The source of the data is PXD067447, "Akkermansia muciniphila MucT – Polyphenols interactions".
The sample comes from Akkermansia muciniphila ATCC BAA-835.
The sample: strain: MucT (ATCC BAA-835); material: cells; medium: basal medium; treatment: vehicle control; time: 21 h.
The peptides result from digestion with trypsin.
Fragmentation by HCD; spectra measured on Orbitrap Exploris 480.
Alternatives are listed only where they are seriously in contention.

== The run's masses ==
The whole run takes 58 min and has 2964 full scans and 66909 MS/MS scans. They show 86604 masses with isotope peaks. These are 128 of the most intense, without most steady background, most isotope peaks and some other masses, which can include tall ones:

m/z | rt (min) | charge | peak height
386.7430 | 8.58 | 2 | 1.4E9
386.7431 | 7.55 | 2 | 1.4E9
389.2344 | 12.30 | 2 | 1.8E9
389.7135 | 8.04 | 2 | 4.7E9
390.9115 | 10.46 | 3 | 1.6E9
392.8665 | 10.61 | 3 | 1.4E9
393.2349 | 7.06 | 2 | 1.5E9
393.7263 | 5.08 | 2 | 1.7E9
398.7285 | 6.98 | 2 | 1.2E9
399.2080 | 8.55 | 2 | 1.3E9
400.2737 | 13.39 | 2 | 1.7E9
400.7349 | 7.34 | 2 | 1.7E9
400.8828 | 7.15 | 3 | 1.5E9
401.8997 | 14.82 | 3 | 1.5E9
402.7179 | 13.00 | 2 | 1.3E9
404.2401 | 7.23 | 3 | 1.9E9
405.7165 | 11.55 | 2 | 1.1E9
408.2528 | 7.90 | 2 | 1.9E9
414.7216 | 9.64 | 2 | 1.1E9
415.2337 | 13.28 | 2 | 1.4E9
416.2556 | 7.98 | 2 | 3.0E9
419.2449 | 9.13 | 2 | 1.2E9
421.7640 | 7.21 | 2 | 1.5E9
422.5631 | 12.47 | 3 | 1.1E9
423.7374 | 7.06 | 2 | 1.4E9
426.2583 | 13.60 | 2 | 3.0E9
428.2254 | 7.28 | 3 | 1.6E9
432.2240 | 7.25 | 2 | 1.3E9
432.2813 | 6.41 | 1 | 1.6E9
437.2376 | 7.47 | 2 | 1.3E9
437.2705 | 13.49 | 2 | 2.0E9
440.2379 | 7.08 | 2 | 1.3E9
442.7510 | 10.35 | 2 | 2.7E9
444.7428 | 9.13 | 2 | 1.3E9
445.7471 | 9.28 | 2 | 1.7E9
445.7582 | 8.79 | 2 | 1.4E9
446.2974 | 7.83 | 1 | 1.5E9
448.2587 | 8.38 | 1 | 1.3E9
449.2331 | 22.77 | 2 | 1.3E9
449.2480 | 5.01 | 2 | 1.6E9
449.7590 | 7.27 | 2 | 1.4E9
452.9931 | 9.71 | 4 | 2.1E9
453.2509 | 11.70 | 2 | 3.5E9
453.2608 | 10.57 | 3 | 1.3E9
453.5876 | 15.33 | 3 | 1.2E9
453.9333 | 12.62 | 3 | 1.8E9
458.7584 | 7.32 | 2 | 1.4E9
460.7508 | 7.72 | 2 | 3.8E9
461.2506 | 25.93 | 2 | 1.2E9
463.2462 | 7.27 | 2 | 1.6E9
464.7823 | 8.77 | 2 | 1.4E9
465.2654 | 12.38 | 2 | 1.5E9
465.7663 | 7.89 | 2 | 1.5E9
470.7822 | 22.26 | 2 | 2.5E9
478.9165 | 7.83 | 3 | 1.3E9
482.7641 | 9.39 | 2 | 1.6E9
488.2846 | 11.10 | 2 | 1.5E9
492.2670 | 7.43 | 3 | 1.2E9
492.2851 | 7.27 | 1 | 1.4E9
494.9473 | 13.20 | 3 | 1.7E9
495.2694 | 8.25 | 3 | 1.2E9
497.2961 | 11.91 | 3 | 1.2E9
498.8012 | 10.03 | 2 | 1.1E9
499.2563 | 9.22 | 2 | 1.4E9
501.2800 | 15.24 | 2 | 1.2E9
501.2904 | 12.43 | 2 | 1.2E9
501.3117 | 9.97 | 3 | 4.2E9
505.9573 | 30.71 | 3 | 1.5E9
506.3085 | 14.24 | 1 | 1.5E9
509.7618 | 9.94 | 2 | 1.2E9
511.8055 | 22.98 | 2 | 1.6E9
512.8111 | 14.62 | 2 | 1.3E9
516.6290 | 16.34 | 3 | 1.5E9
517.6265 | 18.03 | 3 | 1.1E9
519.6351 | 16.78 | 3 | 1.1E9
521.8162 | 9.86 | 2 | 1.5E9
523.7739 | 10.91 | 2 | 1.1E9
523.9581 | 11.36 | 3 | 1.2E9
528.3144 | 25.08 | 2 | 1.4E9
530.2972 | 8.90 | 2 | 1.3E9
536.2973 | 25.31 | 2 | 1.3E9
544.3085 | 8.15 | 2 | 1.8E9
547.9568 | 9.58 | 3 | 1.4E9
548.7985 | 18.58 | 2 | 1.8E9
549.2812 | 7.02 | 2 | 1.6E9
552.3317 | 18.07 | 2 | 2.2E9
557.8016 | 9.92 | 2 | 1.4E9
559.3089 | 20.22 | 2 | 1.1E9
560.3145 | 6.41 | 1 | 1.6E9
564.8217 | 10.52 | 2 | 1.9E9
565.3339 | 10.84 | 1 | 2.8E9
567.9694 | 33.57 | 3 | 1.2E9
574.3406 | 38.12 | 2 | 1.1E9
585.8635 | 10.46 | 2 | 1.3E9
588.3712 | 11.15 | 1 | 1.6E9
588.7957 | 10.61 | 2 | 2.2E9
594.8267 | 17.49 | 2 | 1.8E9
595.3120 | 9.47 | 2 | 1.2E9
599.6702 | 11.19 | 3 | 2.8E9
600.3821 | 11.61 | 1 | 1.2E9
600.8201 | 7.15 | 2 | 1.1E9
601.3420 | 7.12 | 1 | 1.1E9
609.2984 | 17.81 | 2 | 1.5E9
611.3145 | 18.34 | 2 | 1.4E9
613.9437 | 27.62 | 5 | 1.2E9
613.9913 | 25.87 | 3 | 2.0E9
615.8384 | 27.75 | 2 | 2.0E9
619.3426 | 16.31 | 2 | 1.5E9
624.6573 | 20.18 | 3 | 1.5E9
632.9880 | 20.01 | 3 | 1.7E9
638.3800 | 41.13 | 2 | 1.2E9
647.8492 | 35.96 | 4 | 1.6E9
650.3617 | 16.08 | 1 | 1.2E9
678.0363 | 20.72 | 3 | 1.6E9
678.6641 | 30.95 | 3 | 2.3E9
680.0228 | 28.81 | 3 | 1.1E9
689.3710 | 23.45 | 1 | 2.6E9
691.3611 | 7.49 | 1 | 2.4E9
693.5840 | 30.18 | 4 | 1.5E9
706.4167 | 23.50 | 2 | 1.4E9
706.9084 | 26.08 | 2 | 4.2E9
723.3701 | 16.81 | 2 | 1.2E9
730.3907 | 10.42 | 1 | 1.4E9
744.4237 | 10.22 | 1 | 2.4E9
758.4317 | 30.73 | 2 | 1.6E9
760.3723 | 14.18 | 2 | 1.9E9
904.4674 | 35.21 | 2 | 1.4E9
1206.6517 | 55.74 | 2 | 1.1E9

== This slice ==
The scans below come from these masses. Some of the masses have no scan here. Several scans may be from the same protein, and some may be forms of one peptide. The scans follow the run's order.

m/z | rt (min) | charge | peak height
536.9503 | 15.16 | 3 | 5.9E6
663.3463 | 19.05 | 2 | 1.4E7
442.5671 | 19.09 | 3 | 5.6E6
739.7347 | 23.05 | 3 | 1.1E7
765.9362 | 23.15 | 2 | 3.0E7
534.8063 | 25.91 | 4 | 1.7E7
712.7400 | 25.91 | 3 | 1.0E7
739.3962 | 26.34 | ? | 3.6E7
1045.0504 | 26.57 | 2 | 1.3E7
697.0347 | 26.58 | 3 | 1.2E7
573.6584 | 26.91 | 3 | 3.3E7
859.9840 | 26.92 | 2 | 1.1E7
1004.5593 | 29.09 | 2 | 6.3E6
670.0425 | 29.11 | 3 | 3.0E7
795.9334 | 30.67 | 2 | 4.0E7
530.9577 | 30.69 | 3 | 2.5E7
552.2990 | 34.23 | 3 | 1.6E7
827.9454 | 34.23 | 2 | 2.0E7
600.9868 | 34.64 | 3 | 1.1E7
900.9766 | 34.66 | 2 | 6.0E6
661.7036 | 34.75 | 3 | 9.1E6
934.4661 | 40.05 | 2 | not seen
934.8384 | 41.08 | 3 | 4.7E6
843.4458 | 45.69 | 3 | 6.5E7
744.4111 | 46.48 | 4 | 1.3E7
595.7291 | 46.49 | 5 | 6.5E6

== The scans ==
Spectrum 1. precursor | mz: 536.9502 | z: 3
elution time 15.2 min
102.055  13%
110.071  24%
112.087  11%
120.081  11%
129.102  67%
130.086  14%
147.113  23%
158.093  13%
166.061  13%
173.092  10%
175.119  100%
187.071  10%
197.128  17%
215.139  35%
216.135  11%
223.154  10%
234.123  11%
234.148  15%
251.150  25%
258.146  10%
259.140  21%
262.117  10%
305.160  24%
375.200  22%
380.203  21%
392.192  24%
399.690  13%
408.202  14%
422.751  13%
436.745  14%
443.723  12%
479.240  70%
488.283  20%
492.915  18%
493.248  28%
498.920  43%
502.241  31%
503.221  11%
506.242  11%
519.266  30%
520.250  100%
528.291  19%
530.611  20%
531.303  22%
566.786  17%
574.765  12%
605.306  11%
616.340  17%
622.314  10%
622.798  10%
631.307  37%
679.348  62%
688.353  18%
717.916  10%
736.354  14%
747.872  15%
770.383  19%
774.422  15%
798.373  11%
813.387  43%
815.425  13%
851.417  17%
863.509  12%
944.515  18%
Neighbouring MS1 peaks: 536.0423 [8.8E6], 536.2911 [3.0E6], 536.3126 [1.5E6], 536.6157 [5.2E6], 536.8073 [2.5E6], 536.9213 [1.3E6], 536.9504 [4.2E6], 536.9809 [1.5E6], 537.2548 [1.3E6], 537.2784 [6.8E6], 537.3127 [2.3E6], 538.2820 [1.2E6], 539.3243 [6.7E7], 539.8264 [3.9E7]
ID: LHTRHNLMEELSK via the M+1 peak - 0.99
Annotated peaks:
102.055  13% <Imm-E>
110.071  24% <Imm-H>
112.087  11% <Imm-R-NH3>
120.081  11% <none>
129.102  67% <y1-H2O>
130.086  14% <y1-NH3>
147.113  23% <y1>
158.093  13% <none>
166.061  13% <none>
173.092  10% <none>
175.119  100% <none>
187.071  10% <none>
197.128  17% <none>
215.139  35% <none>
216.135  11% <y2-H2O>
223.154  10% <a2>
234.123  11% <none>
234.148  15% <none>
251.150  25% <b2>
258.146  10% <none>
259.140  21% <none>
262.117  10% <none>
305.160  24% <none>
375.200  22% <none>
380.203  21% <b6^2>
392.192  24% <none>
399.690  13% <none>
408.202  14% <none>
422.751  13% <none>
436.745  14% <b7^2>
443.723  12% <none>
479.240  70% <none>
488.283  20% <none>
492.915  18% <none>
493.248  28% <none>
498.920  43% <y12^3>
502.241  31% <none>
503.221  11% <none>
506.242  11% <none>
519.266  30% <none>
520.250  100% <none>
528.291  19% <none>
530.611  20% <p-H2O^3>
531.303  22% <none>
566.786  17% <b9^2>
574.765  12% <none>
605.306  11% <none>
616.340  17% <none>
622.314  10% <none>
622.798  10% <b10-NH3^2>
631.307  37% <b10^2>
679.348  62% <y11^2>
688.353  18% <none>
717.916  10% <none>
736.354  14% <y6>
747.872  15% <y12^2>
770.383  19% <none>
774.422  15% <none>
798.373  11% <none>
813.387  43% <none>
815.425  13% <none>
851.417  17% <none>
863.509  12% <none>
944.515  18% <none>

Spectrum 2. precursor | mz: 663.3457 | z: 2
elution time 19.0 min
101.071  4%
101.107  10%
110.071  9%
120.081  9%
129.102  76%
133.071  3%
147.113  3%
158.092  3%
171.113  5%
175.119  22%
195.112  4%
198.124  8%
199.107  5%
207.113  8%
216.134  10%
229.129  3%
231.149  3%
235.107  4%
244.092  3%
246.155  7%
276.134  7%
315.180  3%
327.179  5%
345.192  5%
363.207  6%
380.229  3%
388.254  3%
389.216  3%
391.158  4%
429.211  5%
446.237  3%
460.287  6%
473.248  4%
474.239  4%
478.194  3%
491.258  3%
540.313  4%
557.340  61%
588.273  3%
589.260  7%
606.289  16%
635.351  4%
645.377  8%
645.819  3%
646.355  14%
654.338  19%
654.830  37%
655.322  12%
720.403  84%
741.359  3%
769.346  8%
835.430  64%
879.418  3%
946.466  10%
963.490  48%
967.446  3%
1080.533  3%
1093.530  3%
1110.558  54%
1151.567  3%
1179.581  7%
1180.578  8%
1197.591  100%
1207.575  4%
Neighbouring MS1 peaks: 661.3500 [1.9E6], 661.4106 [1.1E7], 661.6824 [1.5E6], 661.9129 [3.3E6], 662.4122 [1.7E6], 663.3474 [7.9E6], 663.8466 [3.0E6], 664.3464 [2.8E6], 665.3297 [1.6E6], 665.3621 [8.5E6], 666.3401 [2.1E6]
ID: KSFQDYPTIAR - 0.99
Annotated peaks:
101.071  4% <Imm-Q>
101.107  10% <a1>
110.071  9% <none>
120.081  9% <Imm-F>
129.102  76% <none>
133.071  3% <none>
147.113  3% <none>
158.092  3% <y1-NH3>
171.113  5% <none>
175.119  22% <y1>
195.112  4% <none>
198.124  8% <b2-H2O>
199.107  5% <b2-NH3>
207.113  8% <SF-CO internal>
216.134  10% <b2>
229.129  3% <y2-NH3>
231.149  3% <none>
235.107  4% <SF internal>
244.092  3% <QD internal>
246.155  7% <y2>
276.134  7% <FQ internal>
315.180  3% <none>
327.179  5% <none>
345.192  5% <b3-H2O>
363.207  6% <b3>
380.229  3% <none>
388.254  3% <none>
389.216  3% <none>
391.158  4% <FQD internal>
429.211  5% <none>
446.237  3% <none>
460.287  6% <y4>
473.248  4% <b4-H2O>
474.239  4% <b4-NH3>
478.194  3% <SFQD internal>
491.258  3% <b4>
540.313  4% <y5-NH3>
557.340  61% <y5>
588.273  3% <b5-H2O>
589.260  7% <b5-NH3>
606.289  16% <b5>
635.351  4% <none>
645.377  8% <none>
645.819  3% <none>
646.355  14% <none>
654.338  19% <p-H2O^2>
654.830  37% <p-NH3^2>
655.322  12% <none>
720.403  84% <y6>
741.359  3% <a6>
769.346  8% <b6>
835.430  64% <y7>
879.418  3% <none>
946.466  10% <y8-NH3>
963.490  48% <y8>
967.446  3% <b8>
1080.533  3% <b9>
1093.530  3% <y9-NH3>
1110.558  54% <y9>
1151.567  3% <b10>
1179.581  7% <y10-H2O>
1180.578  8% <y10-H2O isotope>
1197.591  100% <y10>
1207.575  4% <none>

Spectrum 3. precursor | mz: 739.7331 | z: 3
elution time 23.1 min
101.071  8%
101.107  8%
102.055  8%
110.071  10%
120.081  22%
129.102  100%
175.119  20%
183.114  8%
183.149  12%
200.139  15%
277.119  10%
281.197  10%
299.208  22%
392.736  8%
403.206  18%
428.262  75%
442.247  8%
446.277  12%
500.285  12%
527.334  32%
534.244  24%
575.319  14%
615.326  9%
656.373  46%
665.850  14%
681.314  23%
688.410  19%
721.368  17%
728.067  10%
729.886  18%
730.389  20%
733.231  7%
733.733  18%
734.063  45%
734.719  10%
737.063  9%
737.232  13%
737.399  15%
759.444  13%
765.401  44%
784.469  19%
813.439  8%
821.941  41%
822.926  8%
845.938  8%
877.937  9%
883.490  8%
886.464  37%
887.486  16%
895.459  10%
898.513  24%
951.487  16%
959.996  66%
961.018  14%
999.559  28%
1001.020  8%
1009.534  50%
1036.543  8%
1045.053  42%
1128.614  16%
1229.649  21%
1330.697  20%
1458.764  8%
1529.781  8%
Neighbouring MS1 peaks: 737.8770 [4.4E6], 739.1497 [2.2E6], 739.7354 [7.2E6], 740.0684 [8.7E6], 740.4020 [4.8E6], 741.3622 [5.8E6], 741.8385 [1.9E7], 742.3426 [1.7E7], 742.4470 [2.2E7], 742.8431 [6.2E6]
ID: KAVFELAQTTETNKEVPGVR - 0.99
Annotated peaks:
101.071  8% <Imm-Q>
101.107  8% <a1>
102.055  8% <Imm-E>
110.071  10% <none>
120.081  22% <Imm-F>
129.102  100% <none>
175.119  20% <y1>
183.114  8% <b2-NH3>
183.149  12% <none>
200.139  15% <b2>
277.119  10% <FE internal>
281.197  10% <b3-H2O>
299.208  22% <b3>
392.736  8% <y7^2>
403.206  18% <none>
428.262  75% <y4>
442.247  8% <none>
446.277  12% <b4>
500.285  12% <y9^2>
527.334  32% <y5>
534.244  24% <none>
575.319  14% <b5>
615.326  9% <y11^2>
656.373  46% <y6>
665.850  14% <y12^2>
681.314  23% <none>
688.410  19% <b6>
721.368  17% <y13-NH3^2>
728.067  10% <none>
729.886  18% <y13^2>
730.389  20% <y13^2 isotope>
733.231  7% <none>
733.733  18% <p-H2O^3>
734.063  45% <p-NH3^3>
734.719  10% <none>
737.063  9% <none>
737.232  13% <none>
737.399  15% <none>
759.444  13% <b7>
765.401  44% <y14^2>
784.469  19% <y7>
813.439  8% <y15-NH3^2>
821.941  41% <y15^2>
822.926  8% <none>
845.938  8% <b15^2>
877.937  9% <none>
883.490  8% <none>
886.464  37% <y16^2>
887.486  16% <none>
895.459  10% <none>
898.513  24% <y8>
951.487  16% <y17-NH3^2>
959.996  66% <y17^2>
961.018  14% <none>
999.559  28% <y9>
1001.020  8% <y18-NH3^2>
1009.534  50% <y18^2>
1036.543  8% <y19-NH3^2>
1045.053  42% <y19^2>
1128.614  16% <y10>
1229.649  21% <y11>
1330.697  20% <y12>
1458.764  8% <y13>
1529.781  8% <y14>

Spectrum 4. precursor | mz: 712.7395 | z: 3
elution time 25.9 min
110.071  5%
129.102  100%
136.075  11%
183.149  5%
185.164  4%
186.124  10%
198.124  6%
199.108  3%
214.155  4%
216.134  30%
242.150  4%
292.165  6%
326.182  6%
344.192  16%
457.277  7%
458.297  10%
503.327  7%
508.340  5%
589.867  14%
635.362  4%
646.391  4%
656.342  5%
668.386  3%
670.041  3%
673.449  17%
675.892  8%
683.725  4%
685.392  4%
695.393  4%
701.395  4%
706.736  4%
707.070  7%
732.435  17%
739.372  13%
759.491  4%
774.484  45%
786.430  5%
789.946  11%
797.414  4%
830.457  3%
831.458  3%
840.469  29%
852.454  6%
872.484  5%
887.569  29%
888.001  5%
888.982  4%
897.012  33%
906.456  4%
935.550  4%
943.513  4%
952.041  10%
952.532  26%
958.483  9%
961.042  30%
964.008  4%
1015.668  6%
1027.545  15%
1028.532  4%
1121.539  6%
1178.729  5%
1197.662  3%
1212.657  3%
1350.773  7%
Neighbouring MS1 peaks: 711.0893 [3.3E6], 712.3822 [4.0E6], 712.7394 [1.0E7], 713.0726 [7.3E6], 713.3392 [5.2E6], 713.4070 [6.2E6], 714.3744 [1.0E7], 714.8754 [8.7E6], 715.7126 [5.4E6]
ID: SKQLTDIGDYKITGLSIRK - 0.99
Annotated peaks:
110.071  5% <none>
129.102  100% <y1-H2O>
136.075  11% <Imm-Y>
183.149  5% <none>
185.164  4% <none>
186.124  10% <none>
198.124  6% <b2-H2O>
199.108  3% <b2-NH3>
214.155  4% <QL-CO internal>
216.134  30% <b2>
242.150  4% <QL internal>
292.165  6% <YK internal>
326.182  6% <b3-H2O>
344.192  16% <b3>
457.277  7% <b4>
458.297  10% <none>
503.327  7% <y4>
508.340  5% <y9^2>
589.867  14% <y10^2>
635.362  4% <none>
646.391  4% <none>
656.342  5% <none>
668.386  3% <none>
670.041  3% <none>
673.449  17% <none>
675.892  8% <y12^2>
683.725  4% <y18^3>
685.392  4% <none>
695.393  4% <none>
701.395  4% <none>
706.736  4% <p-H2O^3>
707.070  7% <p-NH3^3>
732.435  17% <y13^2>
739.372  13% <none>
759.491  4% <none>
774.484  45% <y7>
786.430  5% <b7>
789.946  11% <y14^2>
797.414  4% <none>
830.457  3% <none>
831.458  3% <y15-H2O^2>
840.469  29% <y15^2>
852.454  6% <b16-NH3^2>
872.484  5% <none>
887.569  29% <y8>
888.001  5% <y16-H2O^2>
888.982  4% <none>
897.012  33% <y16^2>
906.456  4% <none>
935.550  4% <none>
943.513  4% <none>
952.041  10% <y17-H2O^2>
952.532  26% <y17-NH3^2>
958.483  9% <b9>
961.042  30% <y17^2>
964.008  4% <none>
1015.668  6% <y9>
1027.545  15% <none>
1028.532  4% <none>
1121.539  6% <b10>
1178.729  5% <y10>
1197.662  3% <none>
1212.657  3% <none>
1350.773  7% <y12>

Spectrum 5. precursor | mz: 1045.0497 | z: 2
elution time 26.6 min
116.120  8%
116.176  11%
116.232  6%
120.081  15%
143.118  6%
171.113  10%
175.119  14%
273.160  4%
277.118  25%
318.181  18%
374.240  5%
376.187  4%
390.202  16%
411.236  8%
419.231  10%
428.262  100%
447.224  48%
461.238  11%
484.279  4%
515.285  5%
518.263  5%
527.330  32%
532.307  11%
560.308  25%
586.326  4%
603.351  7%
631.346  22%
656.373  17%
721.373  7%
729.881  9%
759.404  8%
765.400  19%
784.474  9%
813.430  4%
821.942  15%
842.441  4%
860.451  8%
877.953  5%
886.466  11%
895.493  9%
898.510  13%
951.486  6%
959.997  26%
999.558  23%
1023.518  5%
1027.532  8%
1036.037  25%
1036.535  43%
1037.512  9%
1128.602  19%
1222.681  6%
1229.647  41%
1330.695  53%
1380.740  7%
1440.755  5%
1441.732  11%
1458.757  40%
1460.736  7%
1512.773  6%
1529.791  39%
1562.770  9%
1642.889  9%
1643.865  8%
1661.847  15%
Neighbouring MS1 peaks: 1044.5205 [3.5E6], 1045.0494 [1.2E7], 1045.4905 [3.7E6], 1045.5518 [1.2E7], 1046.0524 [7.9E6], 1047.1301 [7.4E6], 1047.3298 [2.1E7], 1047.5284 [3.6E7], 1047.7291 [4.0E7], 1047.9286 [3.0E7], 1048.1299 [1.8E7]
Relative to scan 3, this peptide measures about 128.09 Da lighter. The peaks in common include scan 3's y12, y13, y13^2, y14, y14^2, y15^2, y16^2 and y17^2. Shifted by that mass: scan 3's b3 to 171.113 (b2 here), b4 to 318.181 (b3 here), b5 to 447.224 (b4 here), b6 to 560.308 (b5 here), b7 to 631.346 (b6 here).
ID: AVFELAQTTETNKEVPGVR - 0.99
Annotated peaks:
116.120  8% <none>
116.176  11% <none>
116.232  6% <none>
120.081  15% <Imm-F>
143.118  6% <a2>
171.113  10% <b2>
175.119  14% <y1>
273.160  4% <none>
277.118  25% <FE internal>
318.181  18% <b3>
374.240  5% <none>
376.187  4% <VFE internal>
390.202  16% <FEL internal>
411.236  8% <y4-NH3>
419.231  10% <a4>
428.262  100% <y4>
447.224  48% <b4>
461.238  11% <FELA internal>
484.279  4% <none>
515.285  5% <none>
518.263  5% <none>
527.330  32% <y5>
532.307  11% <none>
560.308  25% <b5>
586.326  4% <none>
603.351  7% <a6>
631.346  22% <b6>
656.373  17% <y6>
721.373  7% <y13-NH3^2>
729.881  9% <y13^2>
759.404  8% <b7>
765.400  19% <y14^2>
784.474  9% <y7>
813.430  4% <y15-NH3^2>
821.942  15% <y15^2>
842.441  4% <b8-H2O>
860.451  8% <b8>
877.953  5% <y16-NH3^2>
886.466  11% <y16^2>
895.493  9% <none>
898.510  13% <y8>
951.486  6% <y17-NH3^2>
959.997  26% <y17^2>
999.558  23% <y9>
1023.518  5% <none>
1027.532  8% <none>
1036.037  25% <p-H2O^2>
1036.535  43% <p-NH3^2>
1037.512  9% <none>
1128.602  19% <y10>
1222.681  6% <none>
1229.647  41% <y11>
1330.695  53% <y12>
1380.740  7% <none>
1440.755  5% <y13-H2O>
1441.732  11% <y13-NH3>
1458.757  40% <y13>
1460.736  7% <none>
1512.773  6% <y14-NH3>
1529.791  39% <y14>
1562.770  9% <b14>
1642.889  9% <y15>
1643.865  8% <none>
1661.847  15% <b15>

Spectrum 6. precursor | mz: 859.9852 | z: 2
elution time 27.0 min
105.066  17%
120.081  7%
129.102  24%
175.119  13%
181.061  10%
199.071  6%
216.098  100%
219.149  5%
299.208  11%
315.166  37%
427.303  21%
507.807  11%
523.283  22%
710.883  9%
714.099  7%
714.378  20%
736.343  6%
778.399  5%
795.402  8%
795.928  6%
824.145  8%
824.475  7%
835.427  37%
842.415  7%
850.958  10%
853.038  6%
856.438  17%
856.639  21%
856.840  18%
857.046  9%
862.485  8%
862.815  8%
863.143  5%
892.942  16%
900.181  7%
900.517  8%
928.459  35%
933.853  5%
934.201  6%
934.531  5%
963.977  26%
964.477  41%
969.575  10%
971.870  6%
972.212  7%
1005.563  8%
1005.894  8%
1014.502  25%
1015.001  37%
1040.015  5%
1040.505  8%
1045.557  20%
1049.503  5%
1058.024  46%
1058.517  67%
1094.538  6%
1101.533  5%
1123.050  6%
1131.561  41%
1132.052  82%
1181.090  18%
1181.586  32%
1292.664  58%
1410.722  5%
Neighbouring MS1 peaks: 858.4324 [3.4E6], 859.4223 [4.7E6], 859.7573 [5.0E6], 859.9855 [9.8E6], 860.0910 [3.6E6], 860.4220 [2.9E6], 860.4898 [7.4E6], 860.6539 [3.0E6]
ID: KGIKPTWLYTVEGAR - 0.90
Annotated peaks:
105.066  17% <none>
120.081  7% <none>
129.102  24% <none>
175.119  13% <y1>
181.061  10% <none>
199.071  6% <none>
216.098  100% <none>
219.149  5% <none>
299.208  11% <b3>
315.166  37% <none>
427.303  21% <b4>
507.807  11% <none>
523.283  22% <none>
710.883  9% <y12^2>
714.099  7% <none>
714.378  20% <none>
736.343  6% <none>
778.399  5% <none>
795.402  8% <y7>
795.928  6% <y14^2>
824.145  8% <none>
824.475  7% <none>
835.427  37% <none>
842.415  7% <none>
850.958  10% <none>
853.038  6% <none>
856.438  17% <none>
856.639  21% <none>
856.840  18% <none>
857.046  9% <none>
862.485  8% <none>
862.815  8% <none>
863.143  5% <none>
892.942  16% <none>
900.181  7% <none>
900.517  8% <none>
928.459  35% <none>
933.853  5% <none>
934.201  6% <none>
934.531  5% <none>
963.977  26% <none>
964.477  41% <none>
969.575  10% <none>
971.870  6% <none>
972.212  7% <none>
1005.563  8% <none>
1005.894  8% <none>
1014.502  25% <none>
1015.001  37% <none>
1040.015  5% <none>
1040.505  8% <none>
1045.557  20% <none>
1049.503  5% <none>
1058.024  46% <none>
1058.517  67% <none>
1094.538  6% <none>
1101.533  5% <none>
1123.050  6% <none>
1131.561  41% <none>
1132.052  82% <none>
1181.090  18% <none>
1181.586  32% <none>
1292.664  58% <y11>
1410.722  5% <none>

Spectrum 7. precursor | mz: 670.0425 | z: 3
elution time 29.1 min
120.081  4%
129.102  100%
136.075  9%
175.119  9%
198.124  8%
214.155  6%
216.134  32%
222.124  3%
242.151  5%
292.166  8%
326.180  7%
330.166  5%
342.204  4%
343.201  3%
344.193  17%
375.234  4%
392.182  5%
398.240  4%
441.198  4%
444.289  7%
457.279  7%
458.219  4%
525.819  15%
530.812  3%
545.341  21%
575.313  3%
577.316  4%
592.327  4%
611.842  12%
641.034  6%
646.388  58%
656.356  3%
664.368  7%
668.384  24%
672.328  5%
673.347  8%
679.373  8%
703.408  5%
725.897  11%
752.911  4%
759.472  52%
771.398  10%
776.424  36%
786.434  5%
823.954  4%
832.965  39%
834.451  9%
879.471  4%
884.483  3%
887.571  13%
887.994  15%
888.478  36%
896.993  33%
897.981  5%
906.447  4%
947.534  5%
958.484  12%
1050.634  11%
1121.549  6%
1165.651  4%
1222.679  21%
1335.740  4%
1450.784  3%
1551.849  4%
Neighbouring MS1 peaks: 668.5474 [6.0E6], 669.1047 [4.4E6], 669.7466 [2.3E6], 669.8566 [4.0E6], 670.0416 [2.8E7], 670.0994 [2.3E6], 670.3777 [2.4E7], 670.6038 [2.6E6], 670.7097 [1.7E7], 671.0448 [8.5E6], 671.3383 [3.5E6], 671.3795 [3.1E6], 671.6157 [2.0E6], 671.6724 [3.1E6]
Against scan 4, this peptide measures about 128.09 Da lighter. Shared peaks include that scan's b2, b3, b4, b7, b9 and b10. Moved by the same mass, divided by the ion's charge: scan 4's y4 to 375.234 (y3 here), y7 to 646.388 (y6 here), y8 to 759.472 (y7 here), y9 to 887.571 (y8 here), y9^2 to 444.289 (y8^2 here).
ID: SKQLTDIGDYKITGLSIR - 0.99
Annotated peaks:
120.081  4% <none>
129.102  100% <none>
136.075  9% <Imm-Y>
175.119  9% <y1>
198.124  8% <b2-H2O>
214.155  6% <QL-CO internal>
216.134  32% <b2>
222.124  3% <none>
242.151  5% <QL internal>
292.166  8% <YK internal>
326.180  7% <b3-H2O>
330.166  5% <LTD internal>
342.204  4% <none>
343.201  3% <none>
344.193  17% <b3>
375.234  4% <y3>
392.182  5% <none>
398.240  4% <none>
441.198  4% <none>
444.289  7% <y8^2>
457.279  7% <b4>
458.219  4% <none>
525.819  15% <y9^2>
530.812  3% <none>
545.341  21% <y5>
575.313  3% <none>
577.316  4% <none>
592.327  4% <none>
611.842  12% <y11^2>
641.034  6% <y17^3>
646.388  58% <y6>
656.356  3% <none>
664.368  7% <p-NH3^3>
668.384  24% <y12^2>
672.328  5% <none>
673.347  8% <b6>
679.373  8% <none>
703.408  5% <none>
725.897  11% <y13^2>
752.911  4% <none>
759.472  52% <y7>
771.398  10% <none>
776.424  36% <y14^2>
786.434  5% <b7>
823.954  4% <y15-H2O^2>
832.965  39% <y15^2>
834.451  9% <none>
879.471  4% <none>
884.483  3% <none>
887.571  13% <y8>
887.994  15% <y16-H2O^2>
888.478  36% <y16-NH3^2>
896.993  33% <y16^2>
897.981  5% <none>
906.447  4% <none>
947.534  5% <none>
958.484  12% <b9>
1050.634  11% <y9>
1121.549  6% <b10>
1165.651  4% <y10>
1222.679  21% <y11>
1335.740  4% <none>
1450.784  3% <y13>
1551.849  4% <y14>

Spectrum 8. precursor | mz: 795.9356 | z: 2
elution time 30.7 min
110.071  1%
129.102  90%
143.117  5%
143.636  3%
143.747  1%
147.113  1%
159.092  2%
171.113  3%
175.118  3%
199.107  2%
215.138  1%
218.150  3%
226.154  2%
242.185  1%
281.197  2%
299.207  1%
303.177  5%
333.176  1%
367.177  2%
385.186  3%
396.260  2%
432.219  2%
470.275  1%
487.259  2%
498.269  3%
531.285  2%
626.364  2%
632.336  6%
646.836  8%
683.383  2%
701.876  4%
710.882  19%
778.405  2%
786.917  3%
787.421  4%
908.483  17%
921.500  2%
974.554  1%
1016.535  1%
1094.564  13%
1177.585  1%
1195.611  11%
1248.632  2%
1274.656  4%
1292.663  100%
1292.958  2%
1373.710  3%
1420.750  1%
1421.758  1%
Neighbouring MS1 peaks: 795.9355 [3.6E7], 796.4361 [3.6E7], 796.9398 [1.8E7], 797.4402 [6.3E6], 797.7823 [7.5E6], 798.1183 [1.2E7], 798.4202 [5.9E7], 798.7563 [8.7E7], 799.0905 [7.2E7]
Relative to scan 6, the neutral mass is about 128.10 Da lighter. Shared peaks include that scan's y1, y11 and y12^2. Shifted by that mass: that scan's b3 to 171.113 (b2 here), b4 to 299.207 (b3 here).
ID: GIKPTWLYTVEGAR - 0.99
Annotated peaks:
110.071  1% <none>
129.102  90% <none>
143.117  5% <a2>
143.636  3% <none>
143.747  1% <none>
147.113  1% <none>
159.092  2% <Imm-W>
171.113  3% <b2>
175.118  3% <y1>
199.107  2% <PT internal>
215.138  1% <none>
218.150  3% <none>
226.154  2% <KP internal>
242.185  1% <IK internal>
281.197  2% <b3-H2O>
299.207  1% <b3>
303.177  5% <y3>
333.176  1% <none>
367.177  2% <PTW-H2O internal>
385.186  3% <PTW internal>
396.260  2% <b4>
432.219  2% <y4>
470.275  1% <none>
487.259  2% <none>
498.269  3% <PTWL internal>
531.285  2% <y5>
626.364  2% <none>
632.336  6% <y6>
646.836  8% <y11^2>
683.383  2% <b6>
701.876  4% <y12-H2O^2>
710.882  19% <y12^2>
778.405  2% <none>
786.917  3% <none>
787.421  4% <p-NH3^2>
908.483  17% <y8>
921.500  2% <none>
974.554  1% <none>
1016.535  1% <none>
1094.564  13% <y9>
1177.585  1% <none>
1195.611  11% <y10>
1248.632  2% <none>
1274.656  4% <y11-H2O>
1292.663  100% <y11>
1292.958  2% <none>
1373.710  3% <none>
1420.750  1% <y12>
1421.758  1% <y12 isotope>

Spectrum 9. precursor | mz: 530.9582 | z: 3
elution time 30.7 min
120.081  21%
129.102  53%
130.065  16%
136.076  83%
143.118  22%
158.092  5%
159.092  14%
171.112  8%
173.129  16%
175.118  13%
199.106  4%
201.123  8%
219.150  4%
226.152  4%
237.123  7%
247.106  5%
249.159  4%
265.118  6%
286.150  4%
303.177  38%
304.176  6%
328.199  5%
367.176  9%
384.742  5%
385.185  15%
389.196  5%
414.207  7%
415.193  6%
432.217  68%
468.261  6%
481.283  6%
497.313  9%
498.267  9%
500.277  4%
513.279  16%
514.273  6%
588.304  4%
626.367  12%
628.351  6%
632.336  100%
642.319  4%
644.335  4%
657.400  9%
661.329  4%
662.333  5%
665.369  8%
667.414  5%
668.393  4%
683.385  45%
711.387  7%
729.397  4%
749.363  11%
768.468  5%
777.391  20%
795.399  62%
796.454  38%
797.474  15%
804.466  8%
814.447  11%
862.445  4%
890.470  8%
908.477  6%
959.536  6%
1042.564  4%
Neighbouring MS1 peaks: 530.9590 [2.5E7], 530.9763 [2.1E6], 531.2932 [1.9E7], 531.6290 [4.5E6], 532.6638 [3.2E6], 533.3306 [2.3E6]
Same neutral mass as scan 8, at another charge and at about the same time. Recurring here: scan 8's b2, b6, y1, y3, y4, y6 and y8.
ID: GIKPTWLYTVEGAR - 0.99
Annotated peaks:
120.081  21% <none>
129.102  53% <none>
130.065  16% <none>
136.076  83% <Imm-Y>
143.118  22% <a2>
158.092  5% <y1-NH3>
159.092  14% <Imm-W>
171.112  8% <b2>
173.129  16% <TV-CO internal>
175.118  13% <y1>
199.106  4% <PT internal>
201.123  8% <TV internal>
219.150  4% <none>
226.152  4% <none>
237.123  7% <YT-CO internal>
247.106  5% <YT-H2O internal>
249.159  4% <b5^2>
265.118  6% <YT internal>
286.150  4% <y3-NH3>
303.177  38% <y3>
304.176  6% <none>
328.199  5% <none>
367.176  9% <PTW-H2O internal>
384.742  5% <none>
385.185  15% <PTW internal>
389.196  5% <y7-H2O^2>
414.207  7% <y4-H2O>
415.193  6% <y4-NH3>
432.217  68% <y4>
468.261  6% <none>
481.283  6% <none>
497.313  9% <b5>
498.267  9% <PTWL internal>
500.277  4% <none>
513.279  16% <y5-H2O>
514.273  6% <none>
588.304  4% <none>
626.367  12% <none>
628.351  6% <none>
632.336  100% <y6>
642.319  4% <none>
644.335  4% <none>
657.400  9% <none>
661.329  4% <PTWLY internal>
662.333  5% <none>
665.369  8% <b6-H2O>
667.414  5% <none>
668.393  4% <none>
683.385  45% <b6>
711.387  7% <none>
729.397  4% <none>
749.363  11% <none>
768.468  5% <none>
777.391  20% <y7-H2O>
795.399  62% <y7>
796.454  38% <none>
797.474  15% <none>
804.466  8% <none>
814.447  11% <none>
862.445  4% <none>
890.470  8% <y8-H2O>
908.477  6% <y8>
959.536  6% <b8>
1042.564  4% <b9-H2O>

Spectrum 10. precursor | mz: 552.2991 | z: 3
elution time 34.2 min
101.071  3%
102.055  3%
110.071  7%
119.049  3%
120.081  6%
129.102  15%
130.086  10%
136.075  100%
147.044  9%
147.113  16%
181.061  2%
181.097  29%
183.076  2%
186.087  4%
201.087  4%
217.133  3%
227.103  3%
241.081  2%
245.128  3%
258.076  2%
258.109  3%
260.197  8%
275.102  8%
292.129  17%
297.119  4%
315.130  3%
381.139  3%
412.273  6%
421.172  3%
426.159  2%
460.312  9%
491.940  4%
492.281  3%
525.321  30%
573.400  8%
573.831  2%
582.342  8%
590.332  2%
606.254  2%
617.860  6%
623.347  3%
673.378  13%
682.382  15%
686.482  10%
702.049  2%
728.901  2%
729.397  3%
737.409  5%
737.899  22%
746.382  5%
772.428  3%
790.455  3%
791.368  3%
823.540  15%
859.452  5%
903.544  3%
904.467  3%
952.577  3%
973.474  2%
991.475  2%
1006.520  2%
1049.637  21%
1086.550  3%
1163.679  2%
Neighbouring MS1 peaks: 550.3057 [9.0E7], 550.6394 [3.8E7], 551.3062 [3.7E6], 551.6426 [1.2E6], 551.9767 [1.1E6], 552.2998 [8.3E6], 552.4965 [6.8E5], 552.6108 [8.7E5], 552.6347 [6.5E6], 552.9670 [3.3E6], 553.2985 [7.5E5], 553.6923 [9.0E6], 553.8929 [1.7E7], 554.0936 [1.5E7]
ID: YQEANPEHLISLLK - 0.99
Annotated peaks:
101.071  3% <Imm-Q>
102.055  3% <Imm-E>
110.071  7% <Imm-H>
119.049  3% <none>
120.081  6% <none>
129.102  15% <y1-H2O>
130.086  10% <y1-NH3>
136.075  100% <Imm-Y>
147.044  9% <none>
147.113  16% <y1>
181.061  2% <none>
181.097  29% <none>
183.076  2% <EA-H2O internal>
186.087  4% <AN internal>
201.087  4% <EA internal>
217.133  3% <none>
227.103  3% <PE internal>
241.081  2% <none>
245.128  3% <none>
258.076  2% <none>
258.109  3% <QE internal>
260.197  8% <y2>
275.102  8% <b2-NH3>
292.129  17% <b2>
297.119  4% <EAN-H2O internal>
315.130  3% <EAN internal>
381.139  3% <none>
412.273  6% <y7^2>
421.172  3% <b3>
426.159  2% <none>
460.312  9% <y4>
491.940  4% <none>
492.281  3% <none>
525.321  30% <y9^2>
573.400  8% <y5>
573.831  2% <y10-NH3^2>
582.342  8% <y10^2>
590.332  2% <PEHLI internal>
606.254  2% <b5>
617.860  6% <y11^2>
623.347  3% <none>
673.378  13% <y12-H2O^2>
682.382  15% <y12^2>
686.482  10% <y6>
702.049  2% <none>
728.901  2% <none>
729.397  3% <none>
737.409  5% <y13-H2O^2>
737.899  22% <y13-NH3^2>
746.382  5% <b13-NH3^2>
772.428  3% <none>
790.455  3% <none>
791.368  3% <none>
823.540  15% <y7>
859.452  5% <none>
903.544  3% <none>
904.467  3% <none>
952.577  3% <y8>
973.474  2% <none>
991.475  2% <none>
1006.520  2% <none>
1049.637  21% <y9>
1086.550  3% <none>
1163.679  2% <y10>

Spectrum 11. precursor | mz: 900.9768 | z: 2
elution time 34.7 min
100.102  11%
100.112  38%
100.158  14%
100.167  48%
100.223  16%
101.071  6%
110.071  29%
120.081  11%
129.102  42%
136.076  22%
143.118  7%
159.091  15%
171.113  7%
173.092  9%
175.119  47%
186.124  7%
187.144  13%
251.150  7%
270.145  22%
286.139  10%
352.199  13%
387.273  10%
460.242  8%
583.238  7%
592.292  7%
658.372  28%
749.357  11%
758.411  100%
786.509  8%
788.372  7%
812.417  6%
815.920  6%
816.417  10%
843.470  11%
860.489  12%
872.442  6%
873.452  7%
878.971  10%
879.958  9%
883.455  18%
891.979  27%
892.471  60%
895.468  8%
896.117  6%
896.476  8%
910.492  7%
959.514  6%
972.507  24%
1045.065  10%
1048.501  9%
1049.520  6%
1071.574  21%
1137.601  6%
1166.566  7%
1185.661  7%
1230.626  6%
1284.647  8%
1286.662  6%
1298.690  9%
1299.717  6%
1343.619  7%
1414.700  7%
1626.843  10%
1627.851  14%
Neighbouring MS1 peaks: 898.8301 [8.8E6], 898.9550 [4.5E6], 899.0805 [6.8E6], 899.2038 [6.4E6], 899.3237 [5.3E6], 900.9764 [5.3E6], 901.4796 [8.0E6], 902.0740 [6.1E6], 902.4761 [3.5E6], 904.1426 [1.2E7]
ID: GLDAENLVESTREVLR - 0.90
Annotated peaks:
100.102  11% <none>
100.112  38% <none>
100.158  14% <none>
100.167  48% <none>
100.223  16% <none>
101.071  6% <none>
110.071  29% <none>
120.081  11% <none>
129.102  42% <none>
136.076  22% <none>
143.118  7% <a2>
159.091  15% <none>
171.113  7% <b2>
173.092  9% <none>
175.119  47% <y1>
186.124  7% <none>
187.144  13% <none>
251.150  7% <none>
270.145  22% <none>
286.139  10% <b3>
352.199  13% <none>
387.273  10% <y3>
460.242  8% <none>
583.238  7% <b6-NH3>
592.292  7% <none>
658.372  28% <y11^2>
749.357  11% <none>
758.411  100% <y13^2>
786.509  8% <none>
788.372  7% <none>
812.417  6% <b8>
815.920  6% <y14^2>
816.417  10% <y14^2 isotope>
843.470  11% <y7-NH3>
860.489  12% <y7>
872.442  6% <none>
873.452  7% <none>
878.971  10% <none>
879.958  9% <none>
883.455  18% <none>
891.979  27% <p-H2O^2>
892.471  60% <p-NH3^2>
895.468  8% <none>
896.117  6% <none>
896.476  8% <none>
910.492  7% <none>
959.514  6% <none>
972.507  24% <y8-NH3>
1045.065  10% <none>
1048.501  9% <none>
1049.520  6% <none>
1071.574  21% <y9-NH3>
1137.601  6% <none>
1166.566  7% <none>
1185.661  7% <none>
1230.626  6% <none>
1284.647  8% <none>
1286.662  6% <none>
1298.690  9% <y11-NH3>
1299.717  6% <none>
1343.619  7% <none>
1414.700  7% <b13>
1626.843  10% <b15>
1627.851  14% <b15 isotope>

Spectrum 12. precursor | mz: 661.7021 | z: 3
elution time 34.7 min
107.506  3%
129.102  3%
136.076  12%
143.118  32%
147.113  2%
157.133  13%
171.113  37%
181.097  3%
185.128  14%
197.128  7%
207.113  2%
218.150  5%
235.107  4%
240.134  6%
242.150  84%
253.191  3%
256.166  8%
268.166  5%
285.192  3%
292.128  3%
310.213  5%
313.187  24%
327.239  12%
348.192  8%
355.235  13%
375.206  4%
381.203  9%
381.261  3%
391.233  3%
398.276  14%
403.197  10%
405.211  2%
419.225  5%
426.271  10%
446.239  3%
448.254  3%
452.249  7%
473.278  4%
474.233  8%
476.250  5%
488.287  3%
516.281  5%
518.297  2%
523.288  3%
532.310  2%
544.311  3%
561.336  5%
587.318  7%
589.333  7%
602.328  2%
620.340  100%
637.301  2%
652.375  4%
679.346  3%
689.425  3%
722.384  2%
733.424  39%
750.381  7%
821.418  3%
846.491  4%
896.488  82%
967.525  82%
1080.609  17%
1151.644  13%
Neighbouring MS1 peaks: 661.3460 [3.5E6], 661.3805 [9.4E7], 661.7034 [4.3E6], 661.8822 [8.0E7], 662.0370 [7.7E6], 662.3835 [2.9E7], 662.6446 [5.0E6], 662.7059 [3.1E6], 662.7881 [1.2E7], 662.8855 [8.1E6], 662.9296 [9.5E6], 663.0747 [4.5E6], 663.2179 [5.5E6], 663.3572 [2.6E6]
Compared with scan 10, the neutral mass is about 328.21 Da heavier. The peaks in common include scan 10's b2 and y1. Shifted by that mass, divided by the ion's charge: that scan's y9^2 to 689.425 (y12^2 here), y12^2 to 846.491 (y15^2 here).
ID: YQEANPEHLISLLKTVK - 0.60; alternatively another sequence or form - 0.40
Annotated peaks:
107.506  3% <none>
129.102  3% <y1-H2O>
136.076  12% <Imm-Y>
143.118  32% <none>
147.113  2% <y1>
157.133  13% <none>
171.113  37% <none>
181.097  3% <none>
185.128  14% <none>
197.128  7% <none>
207.113  2% <none>
218.150  5% <none>
235.107  4% <none>
240.134  6% <none>
242.150  84% <none>
253.191  3% <none>
256.166  8% <none>
268.166  5% <none>
285.192  3% <none>
292.128  3% <b2>
310.213  5% <none>
313.187  24% <none>
327.239  12% <none>
348.192  8% <none>
355.235  13% <none>
375.206  4% <none>
381.203  9% <none>
381.261  3% <none>
391.233  3% <none>
398.276  14% <none>
403.197  10% <none>
405.211  2% <none>
419.225  5% <none>
426.271  10% <none>
446.239  3% <none>
448.254  3% <none>
452.249  7% <none>
473.278  4% <none>
474.233  8% <none>
476.250  5% <none>
488.287  3% <none>
516.281  5% <none>
518.297  2% <none>
523.288  3% <none>
532.310  2% <none>
544.311  3% <none>
561.336  5% <none>
587.318  7% <none>
589.333  7% <none>
602.328  2% <none>
620.340  100% <none>
637.301  2% <none>
652.375  4% <none>
679.346  3% <none>
689.425  3% <y12^2>
722.384  2% <none>
733.424  39% <none>
750.381  7% <none>
821.418  3% <none>
846.491  4% <y15^2>
896.488  82% <none>
967.525  82% <none>
1080.609  17% <none>
1151.644  13% <none>
Probably mixed in: GIALAYLPAAYAK, charge 2, m/z 661.38; its peaks: 171.113 b2 | 218.150 y2 | 242.150 b3 | 355.235 b4 | 426.271 b5 | 452.249 y4 | 523.288 y5 | 589.333 b6 | 620.340 y6 | 733.424 y7 | 896.488 y8 | 967.525 y9 | 1080.609 y10 | 1151.644 y11

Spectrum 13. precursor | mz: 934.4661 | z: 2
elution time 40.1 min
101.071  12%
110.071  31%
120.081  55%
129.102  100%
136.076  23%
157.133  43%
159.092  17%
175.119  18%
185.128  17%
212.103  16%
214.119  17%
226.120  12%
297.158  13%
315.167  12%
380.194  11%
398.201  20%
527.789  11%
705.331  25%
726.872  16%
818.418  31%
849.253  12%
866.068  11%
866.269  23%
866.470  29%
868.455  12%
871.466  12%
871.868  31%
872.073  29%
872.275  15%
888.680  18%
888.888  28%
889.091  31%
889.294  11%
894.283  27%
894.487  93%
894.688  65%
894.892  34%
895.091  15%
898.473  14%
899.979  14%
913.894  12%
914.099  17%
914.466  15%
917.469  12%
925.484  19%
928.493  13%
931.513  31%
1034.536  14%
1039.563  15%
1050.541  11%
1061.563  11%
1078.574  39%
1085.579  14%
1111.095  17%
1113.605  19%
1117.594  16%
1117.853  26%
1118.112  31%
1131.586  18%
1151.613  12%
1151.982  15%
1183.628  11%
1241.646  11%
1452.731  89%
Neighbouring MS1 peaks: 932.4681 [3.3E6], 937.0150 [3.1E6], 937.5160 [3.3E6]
ID: VNTTPNYFILNMDAVR - 0.90
Annotated peaks:
101.071  12% <none>
110.071  31% <none>
120.081  55% <Imm-F>
129.102  100% <none>
136.076  23% <Imm-Y>
157.133  43% <none>
159.092  17% <none>
175.119  18% <y1>
185.128  17% <none>
212.103  16% <none>
214.119  17% <b2>
226.120  12% <none>
297.158  13% <b3-H2O>
315.167  12% <b3>
380.194  11% <none>
398.201  20% <b4-H2O>
527.789  11% <none>
705.331  25% <y6>
726.872  16% <y12^2>
818.418  31% <y7>
849.253  12% <none>
866.068  11% <none>
866.269  23% <none>
866.470  29% <none>
868.455  12% <none>
871.466  12% <none>
871.868  31% <none>
872.073  29% <none>
872.275  15% <none>
888.680  18% <none>
888.888  28% <none>
889.091  31% <none>
889.294  11% <none>
894.283  27% <none>
894.487  93% <none>
894.688  65% <none>
894.892  34% <none>
895.091  15% <none>
898.473  14% <none>
899.979  14% <none>
913.894  12% <none>
914.099  17% <none>
914.466  15% <y8-NH3>
917.469  12% <none>
925.484  19% <p-H2O^2>
928.493  13% <none>
931.513  31% <y8>
1034.536  14% <none>
1039.563  15% <none>
1050.541  11% <b9>
1061.563  11% <y9-NH3>
1078.574  39% <y9>
1085.579  14% <none>
1111.095  17% <none>
1113.605  19% <none>
1117.594  16% <none>
1117.853  26% <none>
1118.112  31% <none>
1131.586  18% <none>
1151.613  12% <none>
1151.982  15% <none>
1183.628  11% <none>
1241.646  11% <y10>
1452.731  89% <y12>

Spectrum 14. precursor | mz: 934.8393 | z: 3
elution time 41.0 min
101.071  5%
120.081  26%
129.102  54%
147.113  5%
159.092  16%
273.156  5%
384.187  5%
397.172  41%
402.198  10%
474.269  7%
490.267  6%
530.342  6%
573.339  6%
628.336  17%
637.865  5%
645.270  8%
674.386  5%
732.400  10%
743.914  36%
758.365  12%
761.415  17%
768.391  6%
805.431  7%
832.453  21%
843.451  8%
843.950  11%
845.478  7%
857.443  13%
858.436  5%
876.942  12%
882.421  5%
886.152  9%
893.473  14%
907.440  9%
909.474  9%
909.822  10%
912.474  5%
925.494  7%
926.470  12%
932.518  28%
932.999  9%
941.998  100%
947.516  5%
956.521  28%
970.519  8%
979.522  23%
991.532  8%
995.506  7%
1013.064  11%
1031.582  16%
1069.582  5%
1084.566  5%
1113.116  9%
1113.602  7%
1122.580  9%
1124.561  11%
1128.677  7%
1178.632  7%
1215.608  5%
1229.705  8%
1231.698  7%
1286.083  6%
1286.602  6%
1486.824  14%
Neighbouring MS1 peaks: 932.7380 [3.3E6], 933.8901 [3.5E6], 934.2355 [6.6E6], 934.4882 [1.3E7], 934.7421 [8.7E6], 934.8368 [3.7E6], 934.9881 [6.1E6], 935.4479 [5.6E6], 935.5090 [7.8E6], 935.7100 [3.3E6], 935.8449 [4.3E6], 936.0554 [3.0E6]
ID: MTLTMSLLPKPGEEPRPPVTVFFSK - 0.90
Annotated peaks:
101.071  5% <none>
120.081  26% <Imm-F>
129.102  54% <y1-H2O>
147.113  5% <y1>
159.092  16% <none>
273.156  5% <none>
384.187  5% <none>
397.172  41% <none>
402.198  10% <none>
474.269  7% <none>
490.267  6% <none>
530.342  6% <none>
573.339  6% <none>
628.336  17% <none>
637.865  5% <y11^2>
645.270  8% <none>
674.386  5% <none>
732.400  10% <none>
743.914  36% <none>
758.365  12% <none>
761.415  17% <none>
768.391  6% <none>
805.431  7% <none>
832.453  21% <none>
843.451  8% <none>
843.950  11% <y15^2>
845.478  7% <none>
857.443  13% <none>
858.436  5% <none>
876.942  12% <none>
882.421  5% <none>
886.152  9% <none>
893.473  14% <none>
907.440  9% <none>
909.474  9% <none>
909.822  10% <none>
912.474  5% <none>
925.494  7% <none>
926.470  12% <none>
932.518  28% <none>
932.999  9% <none>
941.998  100% <none>
947.516  5% <y17-H2O^2>
956.521  28% <y17^2>
970.519  8% <b9-H2O>
979.522  23% <b18-H2O^2>
991.532  8% <none>
995.506  7% <none>
1013.064  11% <y18^2>
1031.582  16% <none>
1069.582  5% <none>
1084.566  5% <none>
1113.116  9% <y20^2>
1113.602  7% <none>
1122.580  9% <none>
1124.561  11% <none>
1128.677  7% <none>
1178.632  7% <y21^2>
1215.608  5% <none>
1229.705  8% <none>
1231.698  7% <none>
1286.083  6% <none>
1286.602  6% <none>
1486.824  14% <none>
Probably mixed in: SGKEQDIVLNMFKFDVPPSDPGTSLVSLSDRNLK, charge 4, m/z 934.24; its peaks: 273.156 b3 | 402.198 b4 | 530.342 y4 | 732.400 y6 | 758.365 b7 | 857.443 b8 | 932.518 y8 | 1031.582 y9 | 1084.566 b10 | 1215.608 b11 | 1231.698 y11 | 1486.824 y14

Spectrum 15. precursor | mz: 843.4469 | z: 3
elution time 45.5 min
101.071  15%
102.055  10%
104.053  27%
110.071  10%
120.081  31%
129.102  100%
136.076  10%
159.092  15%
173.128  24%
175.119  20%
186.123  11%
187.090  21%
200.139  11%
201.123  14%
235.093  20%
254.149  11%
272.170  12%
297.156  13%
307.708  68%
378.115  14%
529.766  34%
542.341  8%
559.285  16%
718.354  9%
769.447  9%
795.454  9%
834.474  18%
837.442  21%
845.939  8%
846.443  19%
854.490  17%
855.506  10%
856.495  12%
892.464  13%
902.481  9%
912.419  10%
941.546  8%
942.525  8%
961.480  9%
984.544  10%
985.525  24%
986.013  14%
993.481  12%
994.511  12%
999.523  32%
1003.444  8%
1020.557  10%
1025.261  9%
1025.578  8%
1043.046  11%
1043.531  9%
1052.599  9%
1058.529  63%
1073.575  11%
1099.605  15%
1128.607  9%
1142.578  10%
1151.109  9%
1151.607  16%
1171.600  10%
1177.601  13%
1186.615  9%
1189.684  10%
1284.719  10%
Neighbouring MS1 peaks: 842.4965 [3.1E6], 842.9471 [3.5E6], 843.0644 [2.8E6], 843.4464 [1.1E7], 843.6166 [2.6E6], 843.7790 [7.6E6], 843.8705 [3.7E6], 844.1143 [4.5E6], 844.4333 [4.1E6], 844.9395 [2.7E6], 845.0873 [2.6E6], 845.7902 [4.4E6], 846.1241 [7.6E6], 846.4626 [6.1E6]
ID: SSRIDWEELEAELVAADIGIRR - 0.90
Annotated peaks:
101.071  15% <none>
102.055  10% <Imm-E>
104.053  27% <none>
110.071  10% <none>
120.081  31% <none>
129.102  100% <none>
136.076  10% <none>
159.092  15% <Imm-W>
173.128  24% <none>
175.119  20% <y1>
186.123  11% <none>
187.090  21% <none>
200.139  11% <none>
201.123  14% <none>
235.093  20% <none>
254.149  11% <none>
272.170  12% <none>
297.156  13% <none>
307.708  68% <y5^2>
378.115  14% <none>
529.766  34% <none>
542.341  8% <y10^2>
559.285  16% <b5>
718.354  9% <none>
769.447  9% <none>
795.454  9% <none>
834.474  18% <none>
837.442  21% <p-H2O^3>
845.939  8% <none>
846.443  19% <none>
854.490  17% <y8-NH3>
855.506  10% <none>
856.495  12% <none>
892.464  13% <y16^2>
902.481  9% <none>
912.419  10% <none>
941.546  8% <none>
942.525  8% <none>
961.480  9% <none>
984.544  10% <none>
985.525  24% <y17^2>
986.013  14% <none>
993.481  12% <none>
994.511  12% <none>
999.523  32% <none>
1003.444  8% <b8>
1020.557  10% <none>
1025.261  9% <none>
1025.578  8% <none>
1043.046  11% <y18^2>
1043.531  9% <none>
1052.599  9% <none>
1058.529  63% <none>
1073.575  11% <none>
1099.605  15% <none>
1128.607  9% <none>
1142.578  10% <none>
1151.109  9% <none>
1151.607  16% <none>
1171.600  10% <none>
1177.601  13% <b21^2>
1186.615  9% <none>
1189.684  10% <none>
1284.719  10% <none>

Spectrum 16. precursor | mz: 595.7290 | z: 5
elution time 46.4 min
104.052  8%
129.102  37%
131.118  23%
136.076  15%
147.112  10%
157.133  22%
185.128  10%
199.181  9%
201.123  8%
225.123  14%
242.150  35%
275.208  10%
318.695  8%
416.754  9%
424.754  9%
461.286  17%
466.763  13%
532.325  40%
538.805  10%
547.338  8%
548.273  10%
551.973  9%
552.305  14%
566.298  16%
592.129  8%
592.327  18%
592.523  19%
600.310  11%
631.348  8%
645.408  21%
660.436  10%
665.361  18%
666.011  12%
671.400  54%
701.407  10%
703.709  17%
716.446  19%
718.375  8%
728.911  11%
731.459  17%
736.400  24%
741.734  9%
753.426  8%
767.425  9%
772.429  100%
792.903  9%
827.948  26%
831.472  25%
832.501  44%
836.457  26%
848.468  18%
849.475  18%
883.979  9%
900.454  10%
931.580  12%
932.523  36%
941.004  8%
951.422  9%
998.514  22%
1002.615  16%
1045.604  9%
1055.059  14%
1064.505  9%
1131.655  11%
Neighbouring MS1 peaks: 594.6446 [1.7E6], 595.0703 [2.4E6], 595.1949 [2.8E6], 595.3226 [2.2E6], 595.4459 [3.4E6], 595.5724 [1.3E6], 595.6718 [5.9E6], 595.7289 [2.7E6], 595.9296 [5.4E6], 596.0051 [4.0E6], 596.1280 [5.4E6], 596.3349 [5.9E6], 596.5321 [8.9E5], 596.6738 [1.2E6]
ID: QAGKPTVAILDNAYMKDLLTDALAWKK - 0.99
Annotated peaks:
104.052  8% <Imm-M>
129.102  37% <y1-H2O>
131.118  23% <none>
136.076  15% <Imm-Y>
147.112  10% <y1>
157.133  22% <AI-CO internal>
185.128  10% <AI internal>
199.181  9% <none>
201.123  8% <TV internal>
225.123  14% <none>
242.150  35% <none>
275.208  10% <y2>
318.695  8% <none>
416.754  9% <none>
424.754  9% <b9-H2O^2>
461.286  17% <y3>
466.763  13% <y8^2>
532.325  40% <y4>
538.805  10% <b11-H2O^2>
547.338  8% <none>
548.273  10% <none>
551.973  9% <none>
552.305  14% <none>
566.298  16% <b6-NH3>
592.129  8% <p-H2O^5>
592.327  18% <p-NH3^5>
592.523  19% <p-NH3^5 isotope>
600.310  11% <none>
631.348  8% <b13-H2O^2>
645.408  21% <y5>
660.436  10% <none>
665.361  18% <b7-NH3>
666.011  12% <y17^3>
671.400  54% <none>
701.407  10% <y12^2>
703.709  17% <y18^3>
716.446  19% <y6>
718.375  8% <none>
728.911  11% <none>
731.459  17% <none>
736.400  24% <b8-NH3>
741.734  9% <none>
753.426  8% <b8>
767.425  9% <none>
772.429  100% <none>
792.903  9% <none>
827.948  26% <none>
831.472  25% <y7>
832.501  44% <none>
836.457  26% <none>
848.468  18% <y14^2>
849.475  18% <b9-NH3>
883.979  9% <y15^2>
900.454  10% <b17-NH3^2>
931.580  12% <none>
932.523  36% <y8>
941.004  8% <y16^2>
951.422  9% <none>
998.514  22% <y17^2>
1002.615  16% <none>
1045.604  9% <y9>
1055.059  14% <y18^2>
1064.505  9% <none>
1131.655  11% <none>
Probably mixed in: IQSDPLEAVTAIMRLK, charge 3, m/z 595.67; its peaks: 242.150 b2 | 547.338 y4 | 731.459 y6 | 931.580 y8 | 1002.615 y9 | 1131.655 y10

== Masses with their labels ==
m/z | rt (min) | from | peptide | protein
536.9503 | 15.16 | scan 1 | LHTRHNLMEELSK via the M+1 peak | Signal recognition particle-docking protein FtsY (B2UNF1)
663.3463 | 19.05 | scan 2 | KSFQDYPTIAR | DUF4340 domain-containing protein (B2UL64)
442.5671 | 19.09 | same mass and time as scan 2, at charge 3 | KSFQDYPTIAR | DUF4340 domain-containing protein (B2UL64)
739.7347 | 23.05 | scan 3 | KAVFELAQTTETNKEVPGVR | DUF4340 domain-containing protein (B2UL64)
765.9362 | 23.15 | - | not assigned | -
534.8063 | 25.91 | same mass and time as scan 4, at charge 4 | SKQLTDIGDYKITGLSIRK | DUF4340 domain-containing protein (B2UL64)
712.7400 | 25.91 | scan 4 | SKQLTDIGDYKITGLSIRK | DUF4340 domain-containing protein (B2UL64)
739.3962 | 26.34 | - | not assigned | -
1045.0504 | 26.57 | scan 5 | AVFELAQTTETNKEVPGVR | DUF4340 domain-containing protein (B2UL64)
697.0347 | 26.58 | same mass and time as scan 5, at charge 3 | AVFELAQTTETNKEVPGVR | DUF4340 domain-containing protein (B2UL64)
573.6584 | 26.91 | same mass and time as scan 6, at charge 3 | KGIKPTWLYTVEGAR | DUF4340 domain-containing protein (B2UL64)
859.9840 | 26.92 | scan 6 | KGIKPTWLYTVEGAR | DUF4340 domain-containing protein (B2UL64)
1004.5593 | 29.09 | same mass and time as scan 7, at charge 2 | SKQLTDIGDYKITGLSIR | DUF4340 domain-containing protein (B2UL64)
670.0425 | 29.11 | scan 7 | SKQLTDIGDYKITGLSIR | DUF4340 domain-containing protein (B2UL64)
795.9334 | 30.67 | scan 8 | GIKPTWLYTVEGAR | DUF4340 domain-containing protein (B2UL64)
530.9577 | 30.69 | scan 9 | GIKPTWLYTVEGAR | DUF4340 domain-containing protein (B2UL64)
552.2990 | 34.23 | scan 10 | YQEANPEHLISLLK | DUF4340 domain-containing protein (B2UL64)
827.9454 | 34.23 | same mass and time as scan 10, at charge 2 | YQEANPEHLISLLK | DUF4340 domain-containing protein (B2UL64)
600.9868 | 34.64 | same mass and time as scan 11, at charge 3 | GLDAENLVESTREVLR | Signal recognition particle-docking protein FtsY (B2UNF1)
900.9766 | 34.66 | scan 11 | GLDAENLVESTREVLR | Signal recognition particle-docking protein FtsY (B2UNF1)
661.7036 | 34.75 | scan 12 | YQEANPEHLISLLKTVK (uncertain) | DUF4340 domain-containing protein (B2UL64), if the peptide is right
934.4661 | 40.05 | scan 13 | VNTTPNYFILNMDAVR | DUF4340 domain-containing protein (B2UL64)
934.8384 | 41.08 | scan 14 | MTLTMSLLPKPGEEPRPPVTVFFSK | DUF4340 domain-containing protein (B2UL64)
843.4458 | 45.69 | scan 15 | SSRIDWEELEAELVAADIGIRR | Signal recognition particle-docking protein FtsY (B2UNF1)
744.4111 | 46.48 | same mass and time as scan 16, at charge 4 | QAGKPTVAILDNAYMKDLLTDALAWKK | DUF4340 domain-containing protein (B2UL64)
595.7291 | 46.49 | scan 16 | QAGKPTVAILDNAYMKDLLTDALAWKK | DUF4340 domain-containing protein (B2UL64)

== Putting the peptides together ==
- Scans 1, 11 and 15: 3 peptides of Signal recognition particle-docking protein FtsY (Amuc_0425, B2UNF1). These scans cover residues 15-36, 49-64 and 176-188 of its 282 residues.
- Scans 2, 3, 4, 5, 6, 7, 8, 9, 10, 13, 14 and 16: 11 peptides of DUF4340 domain-containing protein (Amuc_0006, B2UL64). These scans cover residues 334-353, 364-392, 400-428, 456-480, 490-516 and 659-674 of its 684 residues. Scan 12 may belong here too.